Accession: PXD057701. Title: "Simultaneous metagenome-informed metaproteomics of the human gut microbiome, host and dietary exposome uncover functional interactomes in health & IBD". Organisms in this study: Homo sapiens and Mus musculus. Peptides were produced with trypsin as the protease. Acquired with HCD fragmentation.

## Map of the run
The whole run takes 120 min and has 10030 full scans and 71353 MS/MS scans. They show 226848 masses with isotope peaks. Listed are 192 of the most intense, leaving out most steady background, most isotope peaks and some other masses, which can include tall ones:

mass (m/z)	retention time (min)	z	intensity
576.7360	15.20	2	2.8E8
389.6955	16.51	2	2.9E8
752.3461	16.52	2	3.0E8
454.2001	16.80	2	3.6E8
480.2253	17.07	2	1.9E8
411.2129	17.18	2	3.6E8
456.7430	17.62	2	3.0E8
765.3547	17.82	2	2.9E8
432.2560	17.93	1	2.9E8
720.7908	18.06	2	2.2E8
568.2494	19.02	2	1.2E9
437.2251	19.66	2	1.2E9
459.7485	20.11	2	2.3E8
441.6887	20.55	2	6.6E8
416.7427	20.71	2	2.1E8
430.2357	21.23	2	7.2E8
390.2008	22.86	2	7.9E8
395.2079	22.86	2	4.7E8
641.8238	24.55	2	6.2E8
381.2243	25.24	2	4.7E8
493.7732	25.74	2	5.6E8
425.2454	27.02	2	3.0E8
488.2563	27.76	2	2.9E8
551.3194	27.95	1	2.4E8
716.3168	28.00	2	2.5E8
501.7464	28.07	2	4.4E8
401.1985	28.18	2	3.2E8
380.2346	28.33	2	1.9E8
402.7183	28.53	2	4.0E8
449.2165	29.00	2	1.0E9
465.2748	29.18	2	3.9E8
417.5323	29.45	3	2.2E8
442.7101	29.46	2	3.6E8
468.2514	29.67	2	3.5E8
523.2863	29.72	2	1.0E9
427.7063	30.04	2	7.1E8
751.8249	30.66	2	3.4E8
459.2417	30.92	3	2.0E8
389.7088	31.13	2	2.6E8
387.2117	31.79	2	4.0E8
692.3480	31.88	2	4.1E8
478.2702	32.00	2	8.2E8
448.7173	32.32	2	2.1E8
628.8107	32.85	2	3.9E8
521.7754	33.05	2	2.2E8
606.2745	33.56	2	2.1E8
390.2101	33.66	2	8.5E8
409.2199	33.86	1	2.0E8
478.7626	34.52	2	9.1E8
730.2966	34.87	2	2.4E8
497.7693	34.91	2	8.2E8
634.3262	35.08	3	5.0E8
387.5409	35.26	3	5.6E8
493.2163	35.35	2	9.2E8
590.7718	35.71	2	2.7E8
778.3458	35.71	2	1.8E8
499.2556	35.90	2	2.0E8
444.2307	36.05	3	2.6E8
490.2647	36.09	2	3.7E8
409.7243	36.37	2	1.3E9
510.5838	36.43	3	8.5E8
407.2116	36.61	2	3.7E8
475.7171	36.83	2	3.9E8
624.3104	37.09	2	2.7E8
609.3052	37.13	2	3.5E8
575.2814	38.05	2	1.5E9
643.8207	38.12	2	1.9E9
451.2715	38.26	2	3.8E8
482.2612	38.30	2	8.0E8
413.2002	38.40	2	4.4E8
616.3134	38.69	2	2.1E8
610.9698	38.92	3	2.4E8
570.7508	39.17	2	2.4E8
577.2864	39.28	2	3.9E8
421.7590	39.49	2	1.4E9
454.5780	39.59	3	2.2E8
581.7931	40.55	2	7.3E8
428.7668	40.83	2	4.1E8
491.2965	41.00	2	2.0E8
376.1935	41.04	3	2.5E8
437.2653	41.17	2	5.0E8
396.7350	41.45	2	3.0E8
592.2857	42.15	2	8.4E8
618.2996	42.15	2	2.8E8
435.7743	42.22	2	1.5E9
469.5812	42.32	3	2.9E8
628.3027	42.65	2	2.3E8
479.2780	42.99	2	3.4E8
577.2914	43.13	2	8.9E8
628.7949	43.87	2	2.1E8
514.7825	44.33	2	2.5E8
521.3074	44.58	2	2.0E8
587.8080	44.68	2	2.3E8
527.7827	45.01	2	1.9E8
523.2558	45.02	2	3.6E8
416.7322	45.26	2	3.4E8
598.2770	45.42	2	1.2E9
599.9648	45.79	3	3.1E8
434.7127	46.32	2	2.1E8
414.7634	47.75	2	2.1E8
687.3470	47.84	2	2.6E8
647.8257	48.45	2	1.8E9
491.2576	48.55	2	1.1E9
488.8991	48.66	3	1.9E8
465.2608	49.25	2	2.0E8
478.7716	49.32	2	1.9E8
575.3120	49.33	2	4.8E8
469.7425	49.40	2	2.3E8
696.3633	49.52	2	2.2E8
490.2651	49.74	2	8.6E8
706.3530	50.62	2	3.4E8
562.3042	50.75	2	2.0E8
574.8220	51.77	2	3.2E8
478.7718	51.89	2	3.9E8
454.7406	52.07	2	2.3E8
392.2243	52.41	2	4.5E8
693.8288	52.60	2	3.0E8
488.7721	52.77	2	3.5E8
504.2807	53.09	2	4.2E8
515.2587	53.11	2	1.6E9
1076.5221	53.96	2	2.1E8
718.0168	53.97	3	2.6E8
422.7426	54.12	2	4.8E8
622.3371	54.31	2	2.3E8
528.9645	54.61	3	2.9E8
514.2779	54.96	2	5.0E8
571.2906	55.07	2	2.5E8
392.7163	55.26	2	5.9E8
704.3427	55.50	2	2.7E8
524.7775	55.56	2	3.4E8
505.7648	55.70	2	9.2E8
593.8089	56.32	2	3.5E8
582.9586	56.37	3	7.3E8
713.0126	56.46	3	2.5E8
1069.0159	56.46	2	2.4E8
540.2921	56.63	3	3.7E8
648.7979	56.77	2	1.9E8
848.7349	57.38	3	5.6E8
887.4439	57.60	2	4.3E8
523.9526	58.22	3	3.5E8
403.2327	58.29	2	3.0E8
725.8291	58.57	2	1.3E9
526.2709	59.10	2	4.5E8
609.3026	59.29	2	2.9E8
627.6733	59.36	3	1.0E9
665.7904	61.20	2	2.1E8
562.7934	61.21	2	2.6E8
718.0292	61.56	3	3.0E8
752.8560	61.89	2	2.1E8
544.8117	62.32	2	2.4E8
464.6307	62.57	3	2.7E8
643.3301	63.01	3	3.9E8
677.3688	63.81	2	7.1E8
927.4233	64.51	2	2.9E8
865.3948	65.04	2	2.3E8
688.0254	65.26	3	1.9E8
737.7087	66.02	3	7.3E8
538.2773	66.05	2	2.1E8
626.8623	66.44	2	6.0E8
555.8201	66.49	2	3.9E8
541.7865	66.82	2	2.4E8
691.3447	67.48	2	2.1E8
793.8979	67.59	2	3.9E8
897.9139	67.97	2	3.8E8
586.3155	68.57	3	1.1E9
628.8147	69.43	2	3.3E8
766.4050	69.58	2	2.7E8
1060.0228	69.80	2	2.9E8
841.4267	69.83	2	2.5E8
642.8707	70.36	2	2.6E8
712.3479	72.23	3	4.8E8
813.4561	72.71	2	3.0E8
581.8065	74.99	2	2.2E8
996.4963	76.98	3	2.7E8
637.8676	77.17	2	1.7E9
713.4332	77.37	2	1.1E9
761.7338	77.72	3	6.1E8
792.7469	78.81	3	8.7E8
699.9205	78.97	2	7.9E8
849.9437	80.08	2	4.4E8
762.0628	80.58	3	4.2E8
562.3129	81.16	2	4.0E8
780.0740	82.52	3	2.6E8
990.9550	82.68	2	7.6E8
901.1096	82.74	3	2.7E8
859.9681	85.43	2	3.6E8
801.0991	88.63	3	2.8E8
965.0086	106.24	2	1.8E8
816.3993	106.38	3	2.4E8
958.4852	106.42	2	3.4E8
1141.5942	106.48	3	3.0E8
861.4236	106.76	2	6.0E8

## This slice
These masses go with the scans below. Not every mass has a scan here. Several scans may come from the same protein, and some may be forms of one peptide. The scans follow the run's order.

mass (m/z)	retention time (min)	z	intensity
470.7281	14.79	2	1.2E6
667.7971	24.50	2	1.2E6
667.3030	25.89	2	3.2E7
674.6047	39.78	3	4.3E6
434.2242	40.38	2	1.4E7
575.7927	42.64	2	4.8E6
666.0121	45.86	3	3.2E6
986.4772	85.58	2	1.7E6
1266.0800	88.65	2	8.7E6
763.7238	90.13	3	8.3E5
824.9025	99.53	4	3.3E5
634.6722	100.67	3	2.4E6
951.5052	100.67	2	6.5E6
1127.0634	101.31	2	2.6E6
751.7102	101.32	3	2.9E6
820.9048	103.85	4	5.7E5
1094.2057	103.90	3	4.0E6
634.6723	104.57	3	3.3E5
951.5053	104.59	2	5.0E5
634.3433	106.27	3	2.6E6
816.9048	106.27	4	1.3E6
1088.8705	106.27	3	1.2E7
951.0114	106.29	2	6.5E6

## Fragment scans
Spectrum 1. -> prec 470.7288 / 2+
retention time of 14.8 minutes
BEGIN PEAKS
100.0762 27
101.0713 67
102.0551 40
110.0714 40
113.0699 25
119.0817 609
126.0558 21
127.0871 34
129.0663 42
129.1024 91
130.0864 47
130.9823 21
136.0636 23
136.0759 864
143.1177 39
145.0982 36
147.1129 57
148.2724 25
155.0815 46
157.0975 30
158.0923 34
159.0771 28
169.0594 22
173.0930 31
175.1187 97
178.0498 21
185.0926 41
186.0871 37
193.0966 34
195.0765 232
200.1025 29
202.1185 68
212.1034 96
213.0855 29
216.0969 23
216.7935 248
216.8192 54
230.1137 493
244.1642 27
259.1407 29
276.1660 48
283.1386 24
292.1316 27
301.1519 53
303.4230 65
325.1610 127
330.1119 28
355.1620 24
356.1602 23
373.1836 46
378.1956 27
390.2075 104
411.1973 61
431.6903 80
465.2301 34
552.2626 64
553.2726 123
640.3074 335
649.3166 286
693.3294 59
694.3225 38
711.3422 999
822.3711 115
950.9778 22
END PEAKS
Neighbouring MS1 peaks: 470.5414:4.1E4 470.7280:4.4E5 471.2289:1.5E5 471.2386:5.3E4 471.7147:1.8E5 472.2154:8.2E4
Assignment: TQASYNTR
Match confidence: 0.99
From: Pancreatic lipase-related protein 2 (Pnliprp2, P17892, Mus musculus)
Assignments: y6 = 711.34, immonium Y = 136.08, b2 = 230.11, y5 = 640.31, y4 = 553.27, y7-NH3 = 822.37, y3 = 390.21, y1 = 175.12, b2-H2O = 212.10, a2 = 202.12, immonium Q = 101.07, y7-H2O^2 = 411.20, y6-H2O = 693.33, b3 = 301.15, y2 = 276.17, y3-NH3 = 373.18, y6-NH3 = 694.32, y1-NH3 = 158.09, internal QA = 200.10, y2-NH3 = 259.14, b2-NH3 = 213.09, internal AS = 159.08, b3-H2O = 283.14, internal NT = 216.10

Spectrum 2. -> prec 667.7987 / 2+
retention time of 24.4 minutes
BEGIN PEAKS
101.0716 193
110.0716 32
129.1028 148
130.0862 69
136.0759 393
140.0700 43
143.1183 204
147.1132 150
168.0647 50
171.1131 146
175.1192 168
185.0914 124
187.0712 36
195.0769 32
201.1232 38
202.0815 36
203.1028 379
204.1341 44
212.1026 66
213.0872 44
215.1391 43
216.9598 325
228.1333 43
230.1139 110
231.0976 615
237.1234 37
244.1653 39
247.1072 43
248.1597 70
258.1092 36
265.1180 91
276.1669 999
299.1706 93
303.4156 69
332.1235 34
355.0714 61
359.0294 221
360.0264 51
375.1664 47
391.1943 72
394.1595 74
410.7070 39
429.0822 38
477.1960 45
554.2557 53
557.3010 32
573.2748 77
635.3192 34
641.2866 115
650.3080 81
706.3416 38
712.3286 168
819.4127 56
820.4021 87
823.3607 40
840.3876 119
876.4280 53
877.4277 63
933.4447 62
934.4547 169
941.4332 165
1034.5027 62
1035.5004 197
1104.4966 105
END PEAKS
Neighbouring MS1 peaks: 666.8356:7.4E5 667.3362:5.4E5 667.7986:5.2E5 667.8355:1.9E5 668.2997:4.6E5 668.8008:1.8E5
Assignment: TEYTQASYN(deam)TR
Match confidence: 0.99
From: Pancreatic lipase-related protein 2 (Pnliprp2, P17892, Mus musculus)
Assignments: y2 = 276.17, b2 = 231.10, immonium Y = 136.08, a2 = 203.10, immonium Q = 101.07, y1 = 175.12, y6 = 712.33, y8 = 941.43, y7 = 840.39, y5 = 641.29, internal TQ = 230.11, y9 = 1104.50, internal YT = 265.12, b3 = 394.16, y3 = 391.19, internal TQ-H2O = 212.10, y4 = 554.26, b4-H2O = 477.20, b2-H2O = 213.09, internal YT-H2O = 247.11, y7-NH3 = 823.36, internal YT-CO = 237.12

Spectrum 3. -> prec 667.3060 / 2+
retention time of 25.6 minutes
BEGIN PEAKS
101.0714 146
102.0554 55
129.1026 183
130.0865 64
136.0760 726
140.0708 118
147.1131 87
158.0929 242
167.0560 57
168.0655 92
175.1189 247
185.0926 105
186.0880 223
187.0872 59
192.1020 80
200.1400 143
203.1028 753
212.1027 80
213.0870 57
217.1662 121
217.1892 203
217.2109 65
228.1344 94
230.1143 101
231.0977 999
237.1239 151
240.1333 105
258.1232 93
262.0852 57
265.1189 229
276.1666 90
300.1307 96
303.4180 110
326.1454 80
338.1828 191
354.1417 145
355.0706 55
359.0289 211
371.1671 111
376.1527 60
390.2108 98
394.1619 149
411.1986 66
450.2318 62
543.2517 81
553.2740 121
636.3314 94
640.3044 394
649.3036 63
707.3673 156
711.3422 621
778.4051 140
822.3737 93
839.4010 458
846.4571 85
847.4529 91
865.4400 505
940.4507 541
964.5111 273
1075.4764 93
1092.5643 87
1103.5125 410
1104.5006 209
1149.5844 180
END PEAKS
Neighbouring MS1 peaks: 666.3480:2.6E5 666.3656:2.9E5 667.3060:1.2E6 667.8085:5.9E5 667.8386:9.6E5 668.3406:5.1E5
Relative to scan 2, the neutral mass is about 0.99 Da lighter. Recurring here: that scan's b2, b3, y1 and y2. Shifted by that mass: that scan's y3 to 390.21, y4 to 553.27, y5 to 640.30, y6 to 711.34, y7 to 839.40.
Assignment: TEYTQASYNTR
Match confidence: 0.99
From: Pancreatic lipase-related protein 2 (Pnliprp2, P17892, Mus musculus)
Assignments: b2 = 231.10, a2 = 203.10, immonium Y = 136.08, y6 = 711.34, y8 = 940.45, y7 = 839.40, y9 = 1103.51, y5 = 640.30, y1 = 175.12, y1-NH3 = 158.09, internal YT = 265.12, internal YT-CO = 237.12, b3 = 394.16, immonium Q = 101.07, y4 = 553.27, internal TQ = 230.11, y3 = 390.21, y7-NH3 = 822.37, y2 = 276.17, y9-H2O^2 = 543.25, internal TQ-H2O = 212.10, y7-H2O^2 = 411.20, b3-H2O = 376.15, b2-H2O = 213.09, immonium E = 102.06

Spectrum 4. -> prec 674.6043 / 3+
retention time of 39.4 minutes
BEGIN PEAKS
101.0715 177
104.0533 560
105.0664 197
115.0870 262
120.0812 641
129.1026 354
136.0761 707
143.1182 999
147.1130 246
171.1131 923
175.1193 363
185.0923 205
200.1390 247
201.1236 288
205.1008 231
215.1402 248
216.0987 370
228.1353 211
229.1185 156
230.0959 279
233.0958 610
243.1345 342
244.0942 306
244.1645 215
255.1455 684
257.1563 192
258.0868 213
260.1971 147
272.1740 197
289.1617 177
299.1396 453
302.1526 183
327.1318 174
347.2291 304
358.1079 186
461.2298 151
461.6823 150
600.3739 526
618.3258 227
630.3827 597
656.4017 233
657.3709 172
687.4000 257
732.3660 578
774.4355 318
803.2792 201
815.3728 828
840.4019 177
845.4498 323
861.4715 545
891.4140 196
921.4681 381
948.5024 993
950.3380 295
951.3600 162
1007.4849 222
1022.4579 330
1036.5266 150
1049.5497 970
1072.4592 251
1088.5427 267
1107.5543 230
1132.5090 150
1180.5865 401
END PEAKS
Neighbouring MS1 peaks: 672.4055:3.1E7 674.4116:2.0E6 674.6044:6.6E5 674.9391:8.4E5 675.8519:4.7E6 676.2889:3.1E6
Assignment: FQHN(deam)DC(cam)FPC(cam)PEQGC(cam)PK
Match confidence: 0.70
Competing matches: FQ(deam)HNDC(cam)FPC(cam)PEQGC(cam)PK (confidence 0.15)
Localization is not certain.
From: Pancreatic lipase-related protein 2 (Pnliprp2, P17892, Mus musculus)
Assignments for the leading candidate: y7 = 815.37, immonium F = 120.08, y1-H2O = 129.10, y9 = 1072.46, y1 = 147.11, y2 = 244.16, b6 = 803.28, immonium Q = 101.07

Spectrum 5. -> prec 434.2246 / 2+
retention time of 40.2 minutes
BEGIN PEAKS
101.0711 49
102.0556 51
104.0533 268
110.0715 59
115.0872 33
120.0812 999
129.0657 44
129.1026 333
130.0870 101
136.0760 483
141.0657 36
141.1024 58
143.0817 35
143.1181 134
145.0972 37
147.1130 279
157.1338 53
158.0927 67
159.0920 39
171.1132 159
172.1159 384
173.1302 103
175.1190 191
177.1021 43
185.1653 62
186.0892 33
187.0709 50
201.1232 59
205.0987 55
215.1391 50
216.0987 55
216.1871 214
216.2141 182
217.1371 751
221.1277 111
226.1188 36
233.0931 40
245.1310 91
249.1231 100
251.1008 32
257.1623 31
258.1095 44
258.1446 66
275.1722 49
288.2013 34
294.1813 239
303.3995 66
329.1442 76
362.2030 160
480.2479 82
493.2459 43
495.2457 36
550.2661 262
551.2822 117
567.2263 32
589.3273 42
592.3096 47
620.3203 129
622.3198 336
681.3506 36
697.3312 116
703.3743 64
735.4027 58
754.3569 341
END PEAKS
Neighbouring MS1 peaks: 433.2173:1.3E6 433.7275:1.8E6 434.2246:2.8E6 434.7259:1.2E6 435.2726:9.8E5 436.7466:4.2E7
Assignment: LGFGMSQK
Match confidence: 0.99
From: Pancreatic lipase-related protein 2 (Pnliprp2, P17892, Mus musculus)
Assignments: immonium F = 120.08, y7 = 754.36, y1-H2O = 129.10, y1 = 147.11, immonium M = 104.05, y5 = 550.27, y3 = 362.20, b2 = 171.11, a2 = 143.12, y6 = 697.33, y1-NH3 = 130.09, y2-NH3 = 258.14, immonium Q = 101.07, y2 = 275.17, y4 = 493.25, y2-H2O = 257.16

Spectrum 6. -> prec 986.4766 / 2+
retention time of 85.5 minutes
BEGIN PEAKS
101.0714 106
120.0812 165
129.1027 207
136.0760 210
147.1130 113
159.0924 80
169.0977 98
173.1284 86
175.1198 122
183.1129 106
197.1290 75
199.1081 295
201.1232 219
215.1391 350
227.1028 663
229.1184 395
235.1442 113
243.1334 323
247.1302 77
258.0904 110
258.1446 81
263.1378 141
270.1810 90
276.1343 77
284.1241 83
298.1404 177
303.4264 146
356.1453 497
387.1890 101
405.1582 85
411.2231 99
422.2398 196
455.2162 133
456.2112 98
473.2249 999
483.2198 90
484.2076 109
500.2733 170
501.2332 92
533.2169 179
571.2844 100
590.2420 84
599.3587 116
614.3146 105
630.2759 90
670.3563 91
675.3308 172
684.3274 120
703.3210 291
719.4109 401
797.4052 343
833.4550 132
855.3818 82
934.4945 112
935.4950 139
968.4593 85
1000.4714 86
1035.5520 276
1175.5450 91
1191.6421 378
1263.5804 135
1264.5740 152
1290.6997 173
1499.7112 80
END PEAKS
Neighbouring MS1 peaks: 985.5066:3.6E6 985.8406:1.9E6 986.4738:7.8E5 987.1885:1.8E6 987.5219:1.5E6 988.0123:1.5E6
Assignment: ITGLDPAEPC(cam)FQGLPEEV
Match confidence: 0.80
From: Pancreatic lipase-related protein 2 (Pnliprp2, P17892, Mus musculus), if the peptide is right
Assignments: y4 = 473.22, internal PEE = 356.15, y2-H2O = 229.12, b2 = 215.14, b8 = 797.41, internal PC(cam)FQGL = 703.32, internal PC(cam)FQ = 533.22, internal PAE = 298.14, b5 = 500.27, immonium F = 120.08, y4-H2O = 455.22, immonium Q = 101.07, internal TGLD = 387.19, y10 = 1175.55, internal PC(cam)F = 405.16, internal PC(cam)FQG = 590.24, internal DPA = 284.12, b14 = 1499.71, y2 = 247.13, b2-H2O = 197.13

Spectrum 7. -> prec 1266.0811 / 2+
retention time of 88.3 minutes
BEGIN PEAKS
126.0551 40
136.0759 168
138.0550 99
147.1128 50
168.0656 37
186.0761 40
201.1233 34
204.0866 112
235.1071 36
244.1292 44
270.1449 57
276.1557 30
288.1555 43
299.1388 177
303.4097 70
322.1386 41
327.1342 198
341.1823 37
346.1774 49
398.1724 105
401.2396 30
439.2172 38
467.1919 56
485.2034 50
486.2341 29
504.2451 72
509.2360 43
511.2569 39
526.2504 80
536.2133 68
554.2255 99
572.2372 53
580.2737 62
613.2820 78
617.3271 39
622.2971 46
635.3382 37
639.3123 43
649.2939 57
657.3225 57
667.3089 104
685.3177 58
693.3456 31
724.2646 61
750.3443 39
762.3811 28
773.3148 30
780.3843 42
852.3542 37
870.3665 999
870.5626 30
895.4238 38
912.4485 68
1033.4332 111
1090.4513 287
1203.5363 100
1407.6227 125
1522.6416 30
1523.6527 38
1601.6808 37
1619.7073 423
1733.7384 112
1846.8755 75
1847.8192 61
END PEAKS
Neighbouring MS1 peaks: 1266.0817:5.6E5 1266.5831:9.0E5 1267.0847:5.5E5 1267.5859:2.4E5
Assignment: YYASSILNPDGFLGYPC(cam)SSYEK
Match confidence: 0.99
From: Pancreatic lipase-related protein 2 (Pnliprp2, P17892, Mus musculus)
Assignments: y7 = 870.37, y14 = 1619.71, y9 = 1090.45, b2 = 327.13, a2 = 299.14, immonium Y = 136.08, y12 = 1407.62, y15 = 1733.74, y8 = 1033.43, b3 = 398.17, b6-H2O = 667.31, y10 = 1203.54, b5-H2O = 554.23, y4 = 526.25, y5 = 613.28, b8 = 912.45, internal PC(cam)SSYE = 724.26, b6 = 685.32, internal SSI-H2O = 270.14, a6 = 657.32, b4-H2O = 467.19, b5 = 572.24, y1 = 147.11, b4 = 485.20, internal SSI = 288.16, internal YAS = 322.14, b8-NH3 = 895.42, y3 = 439.22, y13+i = 1523.65, y7-H2O = 852.35, y14-H2O = 1601.68, internal YA = 235.11, internal SI = 201.12, y13 = 1522.64, y2 = 276.16, internal SSIL = 401.24, y6 = 773.31

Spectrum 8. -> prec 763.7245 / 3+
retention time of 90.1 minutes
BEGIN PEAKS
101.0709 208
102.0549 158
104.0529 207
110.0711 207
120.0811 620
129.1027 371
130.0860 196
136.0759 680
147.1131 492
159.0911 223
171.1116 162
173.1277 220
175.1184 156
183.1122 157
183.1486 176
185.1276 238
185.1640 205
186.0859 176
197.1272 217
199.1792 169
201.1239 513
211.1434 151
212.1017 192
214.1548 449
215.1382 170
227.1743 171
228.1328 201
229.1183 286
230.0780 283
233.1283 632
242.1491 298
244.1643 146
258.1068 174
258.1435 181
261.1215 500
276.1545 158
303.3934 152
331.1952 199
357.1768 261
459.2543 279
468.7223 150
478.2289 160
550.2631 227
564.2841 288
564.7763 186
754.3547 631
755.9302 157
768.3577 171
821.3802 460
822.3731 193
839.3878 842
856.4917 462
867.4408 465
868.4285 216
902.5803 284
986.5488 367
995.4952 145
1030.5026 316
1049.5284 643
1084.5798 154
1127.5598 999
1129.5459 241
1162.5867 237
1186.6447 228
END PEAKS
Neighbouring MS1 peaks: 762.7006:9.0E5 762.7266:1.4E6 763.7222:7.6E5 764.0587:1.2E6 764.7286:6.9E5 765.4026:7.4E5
Compared with scan 5, this peptide measures about 1421.72 Da heavier. Shared peaks include that scan's y1, y5 and y7.
Assignment: DVIHTDSAPIIPYLGFGMSQK
Match confidence: 0.99
From: Pancreatic lipase-related protein 2 (Pnliprp2, P17892, Mus musculus)
Assignments: y10 = 1127.56, b8 = 839.39, immonium Y = 136.08, b10 = 1049.53, b4^2 = 233.13, y7 = 754.35, immonium F = 120.08, internal PY = 261.12, y1 = 147.11, y8 = 867.44, b8-H2O = 821.38, y1-H2O = 129.10, y9 = 1030.50, y10^2 = 564.28, y5 = 550.26, immonium Q = 101.07, immonium H = 110.07, immonium M = 104.05, y1-NH3 = 130.09, y2-NH3 = 258.14, internal PI-CO = 183.15, b7 = 768.36, internal II = 227.17, internal II-CO = 199.18, internal LG = 171.11, internal PI = 211.14, b9^2 = 468.72

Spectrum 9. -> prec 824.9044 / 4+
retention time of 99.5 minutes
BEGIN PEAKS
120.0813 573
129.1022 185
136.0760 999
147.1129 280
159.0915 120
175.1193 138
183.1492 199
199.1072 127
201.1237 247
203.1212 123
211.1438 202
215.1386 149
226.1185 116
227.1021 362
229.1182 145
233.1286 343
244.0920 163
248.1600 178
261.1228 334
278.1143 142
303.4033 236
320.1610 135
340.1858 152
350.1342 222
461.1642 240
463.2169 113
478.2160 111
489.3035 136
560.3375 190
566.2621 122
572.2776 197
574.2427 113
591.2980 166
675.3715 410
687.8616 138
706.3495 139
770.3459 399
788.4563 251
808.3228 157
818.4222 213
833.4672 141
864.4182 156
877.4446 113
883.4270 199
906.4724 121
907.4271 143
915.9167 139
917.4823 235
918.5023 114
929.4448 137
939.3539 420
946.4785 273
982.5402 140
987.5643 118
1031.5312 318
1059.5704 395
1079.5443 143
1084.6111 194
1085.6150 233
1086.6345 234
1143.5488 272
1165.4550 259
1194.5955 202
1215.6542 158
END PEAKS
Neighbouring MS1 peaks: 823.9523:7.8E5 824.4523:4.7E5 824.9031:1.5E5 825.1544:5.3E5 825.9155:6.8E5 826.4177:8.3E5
Assignment: LDPSDAM(ox)FVDVIHTDSAPIIPYLGFGM(ox)SQK
Match confidence: 0.60
From: Pancreatic lipase-related protein 2 (Pnliprp2, P17892, Mus musculus), if the peptide is right
Assignments: immonium Y = 136.08, immonium F = 120.08, y7 = 770.35, y1 = 147.11, y10 = 1143.55, a2 = 201.12, y8 = 883.43, y10^2 = 572.28, y1-H2O = 129.10, b2 = 229.12, y10-CH4SO = 1079.54, b17^2 = 915.92, y7-CH4SO = 706.35, y5 = 566.26

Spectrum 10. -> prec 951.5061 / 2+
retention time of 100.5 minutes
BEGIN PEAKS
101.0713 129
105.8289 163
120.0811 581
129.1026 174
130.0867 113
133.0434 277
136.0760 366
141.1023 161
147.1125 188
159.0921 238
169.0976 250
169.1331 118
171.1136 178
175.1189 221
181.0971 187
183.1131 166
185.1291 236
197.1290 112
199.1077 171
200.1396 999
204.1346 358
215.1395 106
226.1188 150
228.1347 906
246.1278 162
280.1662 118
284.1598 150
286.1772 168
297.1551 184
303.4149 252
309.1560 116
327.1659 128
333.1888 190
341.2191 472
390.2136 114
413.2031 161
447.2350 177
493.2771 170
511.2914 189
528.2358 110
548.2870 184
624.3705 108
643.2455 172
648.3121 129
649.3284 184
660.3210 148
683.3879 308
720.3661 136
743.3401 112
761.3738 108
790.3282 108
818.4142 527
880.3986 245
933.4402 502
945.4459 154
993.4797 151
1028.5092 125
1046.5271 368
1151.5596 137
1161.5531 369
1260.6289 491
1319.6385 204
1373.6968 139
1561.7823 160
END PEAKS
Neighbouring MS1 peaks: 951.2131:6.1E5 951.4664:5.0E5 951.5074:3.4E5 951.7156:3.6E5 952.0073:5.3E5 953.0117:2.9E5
Assignment: NILSTIVDIN(deam)GIWEGTR
Match confidence: 0.99
From: Pancreatic lipase-related protein 2 (Pnliprp2, P17892, Mus musculus)
Assignments: a2 = 200.14, b2 = 228.13, y7 = 818.41, y8 = 933.44, y11 = 1260.63, b3 = 341.22, y10 = 1161.55, y9 = 1046.53, immonium W = 159.09, y1 = 175.12, y3 = 333.19, b5-H2O = 511.29, internal GI = 171.11, y14 = 1561.78, y12 = 1373.70, y5 = 648.31, y9-H2O = 1028.51, internal TI-H2O = 197.13, b6-H2O = 624.37, internal TI = 215.14

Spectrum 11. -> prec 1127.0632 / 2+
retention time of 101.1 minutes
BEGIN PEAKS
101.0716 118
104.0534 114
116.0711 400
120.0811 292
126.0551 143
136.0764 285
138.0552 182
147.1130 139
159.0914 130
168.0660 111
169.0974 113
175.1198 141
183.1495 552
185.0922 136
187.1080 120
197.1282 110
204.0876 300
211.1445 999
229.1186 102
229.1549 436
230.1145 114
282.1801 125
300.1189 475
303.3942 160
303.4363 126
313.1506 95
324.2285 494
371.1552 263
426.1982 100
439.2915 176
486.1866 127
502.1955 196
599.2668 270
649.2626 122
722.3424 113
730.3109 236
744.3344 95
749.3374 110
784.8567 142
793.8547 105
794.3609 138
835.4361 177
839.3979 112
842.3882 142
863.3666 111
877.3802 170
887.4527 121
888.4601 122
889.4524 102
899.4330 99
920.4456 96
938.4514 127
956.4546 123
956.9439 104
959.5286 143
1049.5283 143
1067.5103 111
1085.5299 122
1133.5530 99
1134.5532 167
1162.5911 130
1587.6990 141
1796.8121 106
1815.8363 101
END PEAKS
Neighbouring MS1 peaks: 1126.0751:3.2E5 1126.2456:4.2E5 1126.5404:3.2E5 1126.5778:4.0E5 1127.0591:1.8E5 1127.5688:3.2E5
Assignment: LDPSDAMFVDVIHTDSAPIIP
Match confidence: 0.90
From: Pancreatic lipase-related protein 2 (Pnliprp2, P17892, Mus musculus)
Assignments: y2-H2O = 211.14, y3-H2O = 324.23, internal DPS = 300.12, y2 = 229.15, y1 = 116.07, immonium F = 120.08, b6 = 599.27, internal PSDA = 371.16, b7 = 730.31, internal PSDAM = 502.20, y4 = 439.29, b8 = 877.38, internal API = 282.18, b18^2 = 956.45, internal PSDAMF = 649.26, immonium M = 104.05, b17-H2O = 1796.81, b2 = 229.12

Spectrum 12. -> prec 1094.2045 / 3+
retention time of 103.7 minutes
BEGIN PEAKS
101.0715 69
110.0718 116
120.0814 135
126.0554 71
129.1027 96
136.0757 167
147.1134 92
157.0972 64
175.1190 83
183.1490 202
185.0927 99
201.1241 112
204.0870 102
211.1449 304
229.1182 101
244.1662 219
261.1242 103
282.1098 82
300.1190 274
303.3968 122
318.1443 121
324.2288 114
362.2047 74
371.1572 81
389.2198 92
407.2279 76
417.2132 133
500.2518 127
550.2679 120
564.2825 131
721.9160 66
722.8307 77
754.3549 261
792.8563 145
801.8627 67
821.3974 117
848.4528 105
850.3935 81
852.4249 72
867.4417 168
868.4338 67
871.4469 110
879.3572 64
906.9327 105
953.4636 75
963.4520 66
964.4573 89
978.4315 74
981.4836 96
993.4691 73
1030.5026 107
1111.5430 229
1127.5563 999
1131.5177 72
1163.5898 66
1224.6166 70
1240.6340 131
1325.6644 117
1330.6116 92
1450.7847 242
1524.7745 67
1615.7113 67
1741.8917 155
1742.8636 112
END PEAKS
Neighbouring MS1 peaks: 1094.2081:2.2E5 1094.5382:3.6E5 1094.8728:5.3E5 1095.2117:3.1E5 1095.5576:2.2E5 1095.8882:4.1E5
Against scan 8, this peptide measures about 991.44 Da heavier. Recurring here: scan 8's y1, y5, y7, y8, y9, y10 and y10^2.
Assignment: LDPSDAM(ox)FVDVIHTDSAPIIPYLGFGMSQK
Match confidence: 0.90
From: Pancreatic lipase-related protein 2 (Pnliprp2, P17892, Mus musculus)
Assignments: y10 = 1127.56, internal DPS = 300.12, y7 = 754.35, y13 = 1450.78, y8 = 867.44, immonium Y = 136.08, immonium F = 120.08, y10^2 = 564.28, y11 = 1240.63, y5 = 550.27, immonium H = 110.07, internal PII = 324.23, a2 = 201.12, y9 = 1030.50, b2 = 229.12, y1-H2O = 129.10, y18^2 = 981.48, y1 = 147.11, internal DPS-H2O = 282.11, internal PSDA = 371.16, y3 = 362.20, immonium Q = 101.07

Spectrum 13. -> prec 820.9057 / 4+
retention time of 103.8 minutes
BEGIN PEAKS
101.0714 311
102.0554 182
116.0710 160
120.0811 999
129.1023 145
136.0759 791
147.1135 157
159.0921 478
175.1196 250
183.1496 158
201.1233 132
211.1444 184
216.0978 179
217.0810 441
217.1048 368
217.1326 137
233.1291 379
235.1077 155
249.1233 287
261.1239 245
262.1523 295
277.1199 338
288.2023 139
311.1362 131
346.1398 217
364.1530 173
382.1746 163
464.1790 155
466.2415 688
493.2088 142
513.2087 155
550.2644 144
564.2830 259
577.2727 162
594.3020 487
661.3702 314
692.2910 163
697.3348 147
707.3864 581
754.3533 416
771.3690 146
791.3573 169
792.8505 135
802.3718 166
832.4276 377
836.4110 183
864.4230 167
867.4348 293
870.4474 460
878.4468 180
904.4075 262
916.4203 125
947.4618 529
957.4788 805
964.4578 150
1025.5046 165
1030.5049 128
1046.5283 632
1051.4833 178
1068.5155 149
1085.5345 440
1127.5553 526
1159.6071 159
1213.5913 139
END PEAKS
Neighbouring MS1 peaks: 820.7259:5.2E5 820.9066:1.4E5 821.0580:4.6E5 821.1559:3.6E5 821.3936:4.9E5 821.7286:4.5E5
Same neutral mass as scan 12, at another charge and at about the same time. The peaks in common include scan 12's y1, y5, y7, y8, y9, y10 and y10^2.
Assignment: LDPSDAM(ox)FVDVIHTDSAPIIPYLGFGMSQK
Match confidence: 0.90
From: Pancreatic lipase-related protein 2 (Pnliprp2, P17892, Mus musculus)
Assignments: immonium F = 120.08, immonium Y = 136.08, y10 = 1127.56, y7 = 754.35, immonium Q = 101.07, y8 = 867.43, y10^2 = 564.28, y1 = 147.11, b18^2 = 964.46, b20-H2O^2 = 1068.52, y6 = 697.33, y1-H2O = 129.10, y5 = 550.26, a2 = 201.12, y9 = 1030.50
Likely co-fragmented peptide: FESFFLSSTEAQQSYLQGFSR (3+, m/z 820.39): y1 = 175.12, y2 = 262.15, b2 = 277.12, b3 = 364.15, y4 = 466.24, y5 = 594.30, y6 = 707.39, b6 = 771.37, y7 = 870.45, y8 = 957.48, y9 = 1085.53, y10 = 1213.59

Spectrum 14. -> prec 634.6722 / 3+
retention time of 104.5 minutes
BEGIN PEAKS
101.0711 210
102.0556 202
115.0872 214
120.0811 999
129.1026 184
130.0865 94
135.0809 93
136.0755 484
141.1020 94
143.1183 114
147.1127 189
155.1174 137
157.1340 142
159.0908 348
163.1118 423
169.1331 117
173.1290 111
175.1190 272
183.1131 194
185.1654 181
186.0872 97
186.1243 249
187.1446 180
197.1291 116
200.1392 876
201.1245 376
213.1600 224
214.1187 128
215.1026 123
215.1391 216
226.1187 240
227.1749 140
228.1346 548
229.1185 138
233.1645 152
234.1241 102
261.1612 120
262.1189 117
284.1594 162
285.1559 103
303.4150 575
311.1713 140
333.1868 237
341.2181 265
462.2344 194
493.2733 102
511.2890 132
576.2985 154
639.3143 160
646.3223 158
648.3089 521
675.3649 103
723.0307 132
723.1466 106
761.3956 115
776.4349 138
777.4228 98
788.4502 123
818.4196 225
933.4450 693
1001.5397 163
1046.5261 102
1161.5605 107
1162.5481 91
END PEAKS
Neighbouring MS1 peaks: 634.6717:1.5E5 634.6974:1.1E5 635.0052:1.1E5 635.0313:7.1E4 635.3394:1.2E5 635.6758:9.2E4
The same neutral mass as scan 10, at another charge, but 4 min later. Recurring here: that scan's b3, y1, y3, y5, y7, y8, y9 and y10.
Assignment: NILSTIVDIN(deam)GIWEGTR
Match confidence: 0.99
From: Pancreatic lipase-related protein 2 (Pnliprp2, P17892, Mus musculus)
Assignments: a2 = 200.14, y8 = 933.45, b2 = 228.13, y5 = 648.31, immonium W = 159.09, y1 = 175.12, b3 = 341.22, y3 = 333.19, y7 = 818.42, immonium E = 102.06, y4 = 462.23, b5-H2O = 511.29, y6 = 761.40, y10 = 1161.56, y9 = 1046.53

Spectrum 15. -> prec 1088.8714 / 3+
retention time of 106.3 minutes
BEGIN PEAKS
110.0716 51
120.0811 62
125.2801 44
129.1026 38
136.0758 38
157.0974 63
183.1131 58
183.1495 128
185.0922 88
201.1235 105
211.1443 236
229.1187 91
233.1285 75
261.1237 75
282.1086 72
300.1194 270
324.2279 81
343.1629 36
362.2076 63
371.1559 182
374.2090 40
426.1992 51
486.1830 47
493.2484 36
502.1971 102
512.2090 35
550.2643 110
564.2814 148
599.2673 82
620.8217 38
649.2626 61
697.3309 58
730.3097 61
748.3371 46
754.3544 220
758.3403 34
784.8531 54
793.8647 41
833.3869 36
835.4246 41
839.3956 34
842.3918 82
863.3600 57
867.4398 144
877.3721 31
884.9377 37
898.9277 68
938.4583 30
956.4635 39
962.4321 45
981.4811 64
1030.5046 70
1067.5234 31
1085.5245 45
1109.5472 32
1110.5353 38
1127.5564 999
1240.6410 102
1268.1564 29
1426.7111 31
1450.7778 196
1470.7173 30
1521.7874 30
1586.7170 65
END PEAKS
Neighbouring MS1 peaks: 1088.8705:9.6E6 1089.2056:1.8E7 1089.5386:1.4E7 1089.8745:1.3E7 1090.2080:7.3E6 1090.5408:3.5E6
Compared with scan 12, the neutral mass is about 16.00 Da lighter. Recurring here: scan 12's y7, y8, y9, y10, y10^2, y11, y13 and y18^2.
Assignment: LDPSDAMFVDVIHTDSAPIIPYLGFGMSQK
Match confidence: 0.99
From: Pancreatic lipase-related protein 2 (Pnliprp2, P17892, Mus musculus)
Assignments: y10 = 1127.56, internal DPS = 300.12, internal PI = 211.14, y7 = 754.35, y13 = 1450.78, internal PSDA = 371.16, y10^2 = 564.28, y8 = 867.44, internal PI-CO = 183.15, y5 = 550.26, a2 = 201.12, internal PSDAM = 502.20, y11 = 1240.64, b2 = 229.12, internal PS = 185.09, b6 = 599.27, internal PII = 324.23, internal PY = 261.12, internal PY-CO = 233.13, internal DPS-H2O = 282.11, y9 = 1030.50, y18^2 = 981.48, y3 = 362.21, internal PS-CO = 157.10, immonium F = 120.08, b7 = 730.31, internal PSDAMF = 649.26, y6 = 697.33, immonium H = 110.07, internal IPY = 374.21, y10-NH3 = 1110.54, y11^2 = 620.82, y1-H2O = 129.10, immonium Y = 136.08, y4 = 493.25, y10-H2O = 1109.55, y26^2 = 1426.71, b8 = 877.37, y23^2 = 1268.16

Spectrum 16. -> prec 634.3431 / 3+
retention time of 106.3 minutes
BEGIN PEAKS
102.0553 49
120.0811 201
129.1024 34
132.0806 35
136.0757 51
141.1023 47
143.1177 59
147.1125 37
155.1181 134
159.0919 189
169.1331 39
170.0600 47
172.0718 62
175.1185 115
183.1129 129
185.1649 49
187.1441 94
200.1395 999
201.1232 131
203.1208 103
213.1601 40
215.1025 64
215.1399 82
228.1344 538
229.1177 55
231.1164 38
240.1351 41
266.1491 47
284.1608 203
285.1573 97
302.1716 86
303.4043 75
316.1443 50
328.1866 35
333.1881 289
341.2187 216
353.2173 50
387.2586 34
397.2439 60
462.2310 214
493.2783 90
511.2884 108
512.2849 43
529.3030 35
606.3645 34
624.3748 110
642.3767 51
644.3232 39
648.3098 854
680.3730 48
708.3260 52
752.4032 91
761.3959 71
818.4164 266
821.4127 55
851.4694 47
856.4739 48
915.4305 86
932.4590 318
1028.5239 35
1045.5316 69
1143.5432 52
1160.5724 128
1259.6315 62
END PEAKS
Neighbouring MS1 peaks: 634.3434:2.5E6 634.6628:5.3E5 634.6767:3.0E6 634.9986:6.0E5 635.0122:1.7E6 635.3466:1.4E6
Against scan 14, this peptide measures about 0.99 Da lighter. The peaks in common include scan 14's b2, b3, y1, y3, y4, y5, y6 and y7. Moved by the same mass: that scan's y8 to 932.46, y9 to 1045.53, y10 to 1160.57.
Assignment: NILSTIVDINGIWEGTR
Match confidence: 0.99
From: Pancreatic lipase-related protein 2 (Pnliprp2, P17892, Mus musculus)
Assignments: a2 = 200.14, y5 = 648.31, b2 = 228.13, y8 = 932.46, y3 = 333.19, y7 = 818.42, b3 = 341.22, y4 = 462.23, internal LST-H2O = 284.16, immonium W = 159.09, internal LS = 201.12, internal LS-H2O = 183.11, y10 = 1160.57, y1 = 175.12, b6-H2O = 624.37, b5-H2O = 511.29, internal ING = 285.16, internal TI-CO = 187.14, internal LST = 302.17, y8-NH3 = 915.43, internal TI = 215.14, y6 = 761.40, y9 = 1045.53, internal VD = 215.10, y11 = 1259.63, internal NG = 172.07, internal DI = 229.12, y10-NH3 = 1143.54, b6 = 642.38, y5-NH3^2 = 316.14, immonium E = 102.06, internal IV-CO = 185.16, b8 = 856.47, internal IV = 213.16, internal IVD = 328.19, y9-NH3 = 1028.52, b5 = 529.30

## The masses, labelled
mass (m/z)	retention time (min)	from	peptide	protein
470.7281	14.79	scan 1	TQASYNTR	Pnliprp2
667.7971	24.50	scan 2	TEYTQASYN(deam)TR	Pnliprp2
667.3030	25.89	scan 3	TEYTQASYNTR	Pnliprp2
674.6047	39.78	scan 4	FQHN(deam)DC(cam)FPC(cam)PEQGC(cam)PK (site uncertain)	Pnliprp2
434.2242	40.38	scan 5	LGFGMSQK	Pnliprp2
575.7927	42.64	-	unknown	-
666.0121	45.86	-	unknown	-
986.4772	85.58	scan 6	ITGLDPAEPC(cam)FQGLPEEV (uncertain)	Pnliprp2, if the peptide is right
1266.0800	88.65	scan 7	YYASSILNPDGFLGYPC(cam)SSYEK	Pnliprp2
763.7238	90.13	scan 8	DVIHTDSAPIIPYLGFGMSQK	Pnliprp2
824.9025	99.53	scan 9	LDPSDAM(ox)FVDVIHTDSAPIIPYLGFGM(ox)SQK (uncertain)	Pnliprp2, if the peptide is right
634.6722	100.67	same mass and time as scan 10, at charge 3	NILSTIVDIN(deam)GIWEGTR	Pnliprp2
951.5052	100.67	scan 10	NILSTIVDIN(deam)GIWEGTR	Pnliprp2
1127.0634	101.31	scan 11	LDPSDAMFVDVIHTDSAPIIP	Pnliprp2
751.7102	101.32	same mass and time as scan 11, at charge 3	LDPSDAMFVDVIHTDSAPIIP	Pnliprp2
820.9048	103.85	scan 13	LDPSDAM(ox)FVDVIHTDSAPIIPYLGFGMSQK	Pnliprp2
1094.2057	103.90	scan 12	LDPSDAM(ox)FVDVIHTDSAPIIPYLGFGMSQK	Pnliprp2
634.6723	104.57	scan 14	NILSTIVDIN(deam)GIWEGTR	Pnliprp2
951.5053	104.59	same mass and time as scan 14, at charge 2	NILSTIVDIN(deam)GIWEGTR	Pnliprp2
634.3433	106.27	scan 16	NILSTIVDINGIWEGTR	Pnliprp2
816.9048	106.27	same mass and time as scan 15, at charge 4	LDPSDAMFVDVIHTDSAPIIPYLGFGMSQK	Pnliprp2
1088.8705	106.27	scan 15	LDPSDAMFVDVIHTDSAPIIPYLGFGMSQK	Pnliprp2
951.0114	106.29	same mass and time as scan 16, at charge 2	NILSTIVDINGIWEGTR	Pnliprp2

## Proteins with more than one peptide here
- Scans 1, 2, 3, 4, 5, 7, 8, 10, 11, 12, 13, 14, 15 and 16: 9 peptides of Pancreatic lipase-related protein 2 (Pnliprp2, P17892, Mus musculus). These scans cover residues 144-154, 223-252, 272-288 and 301-338 of its 482 residues. Scans 6 and 9 may belong here too.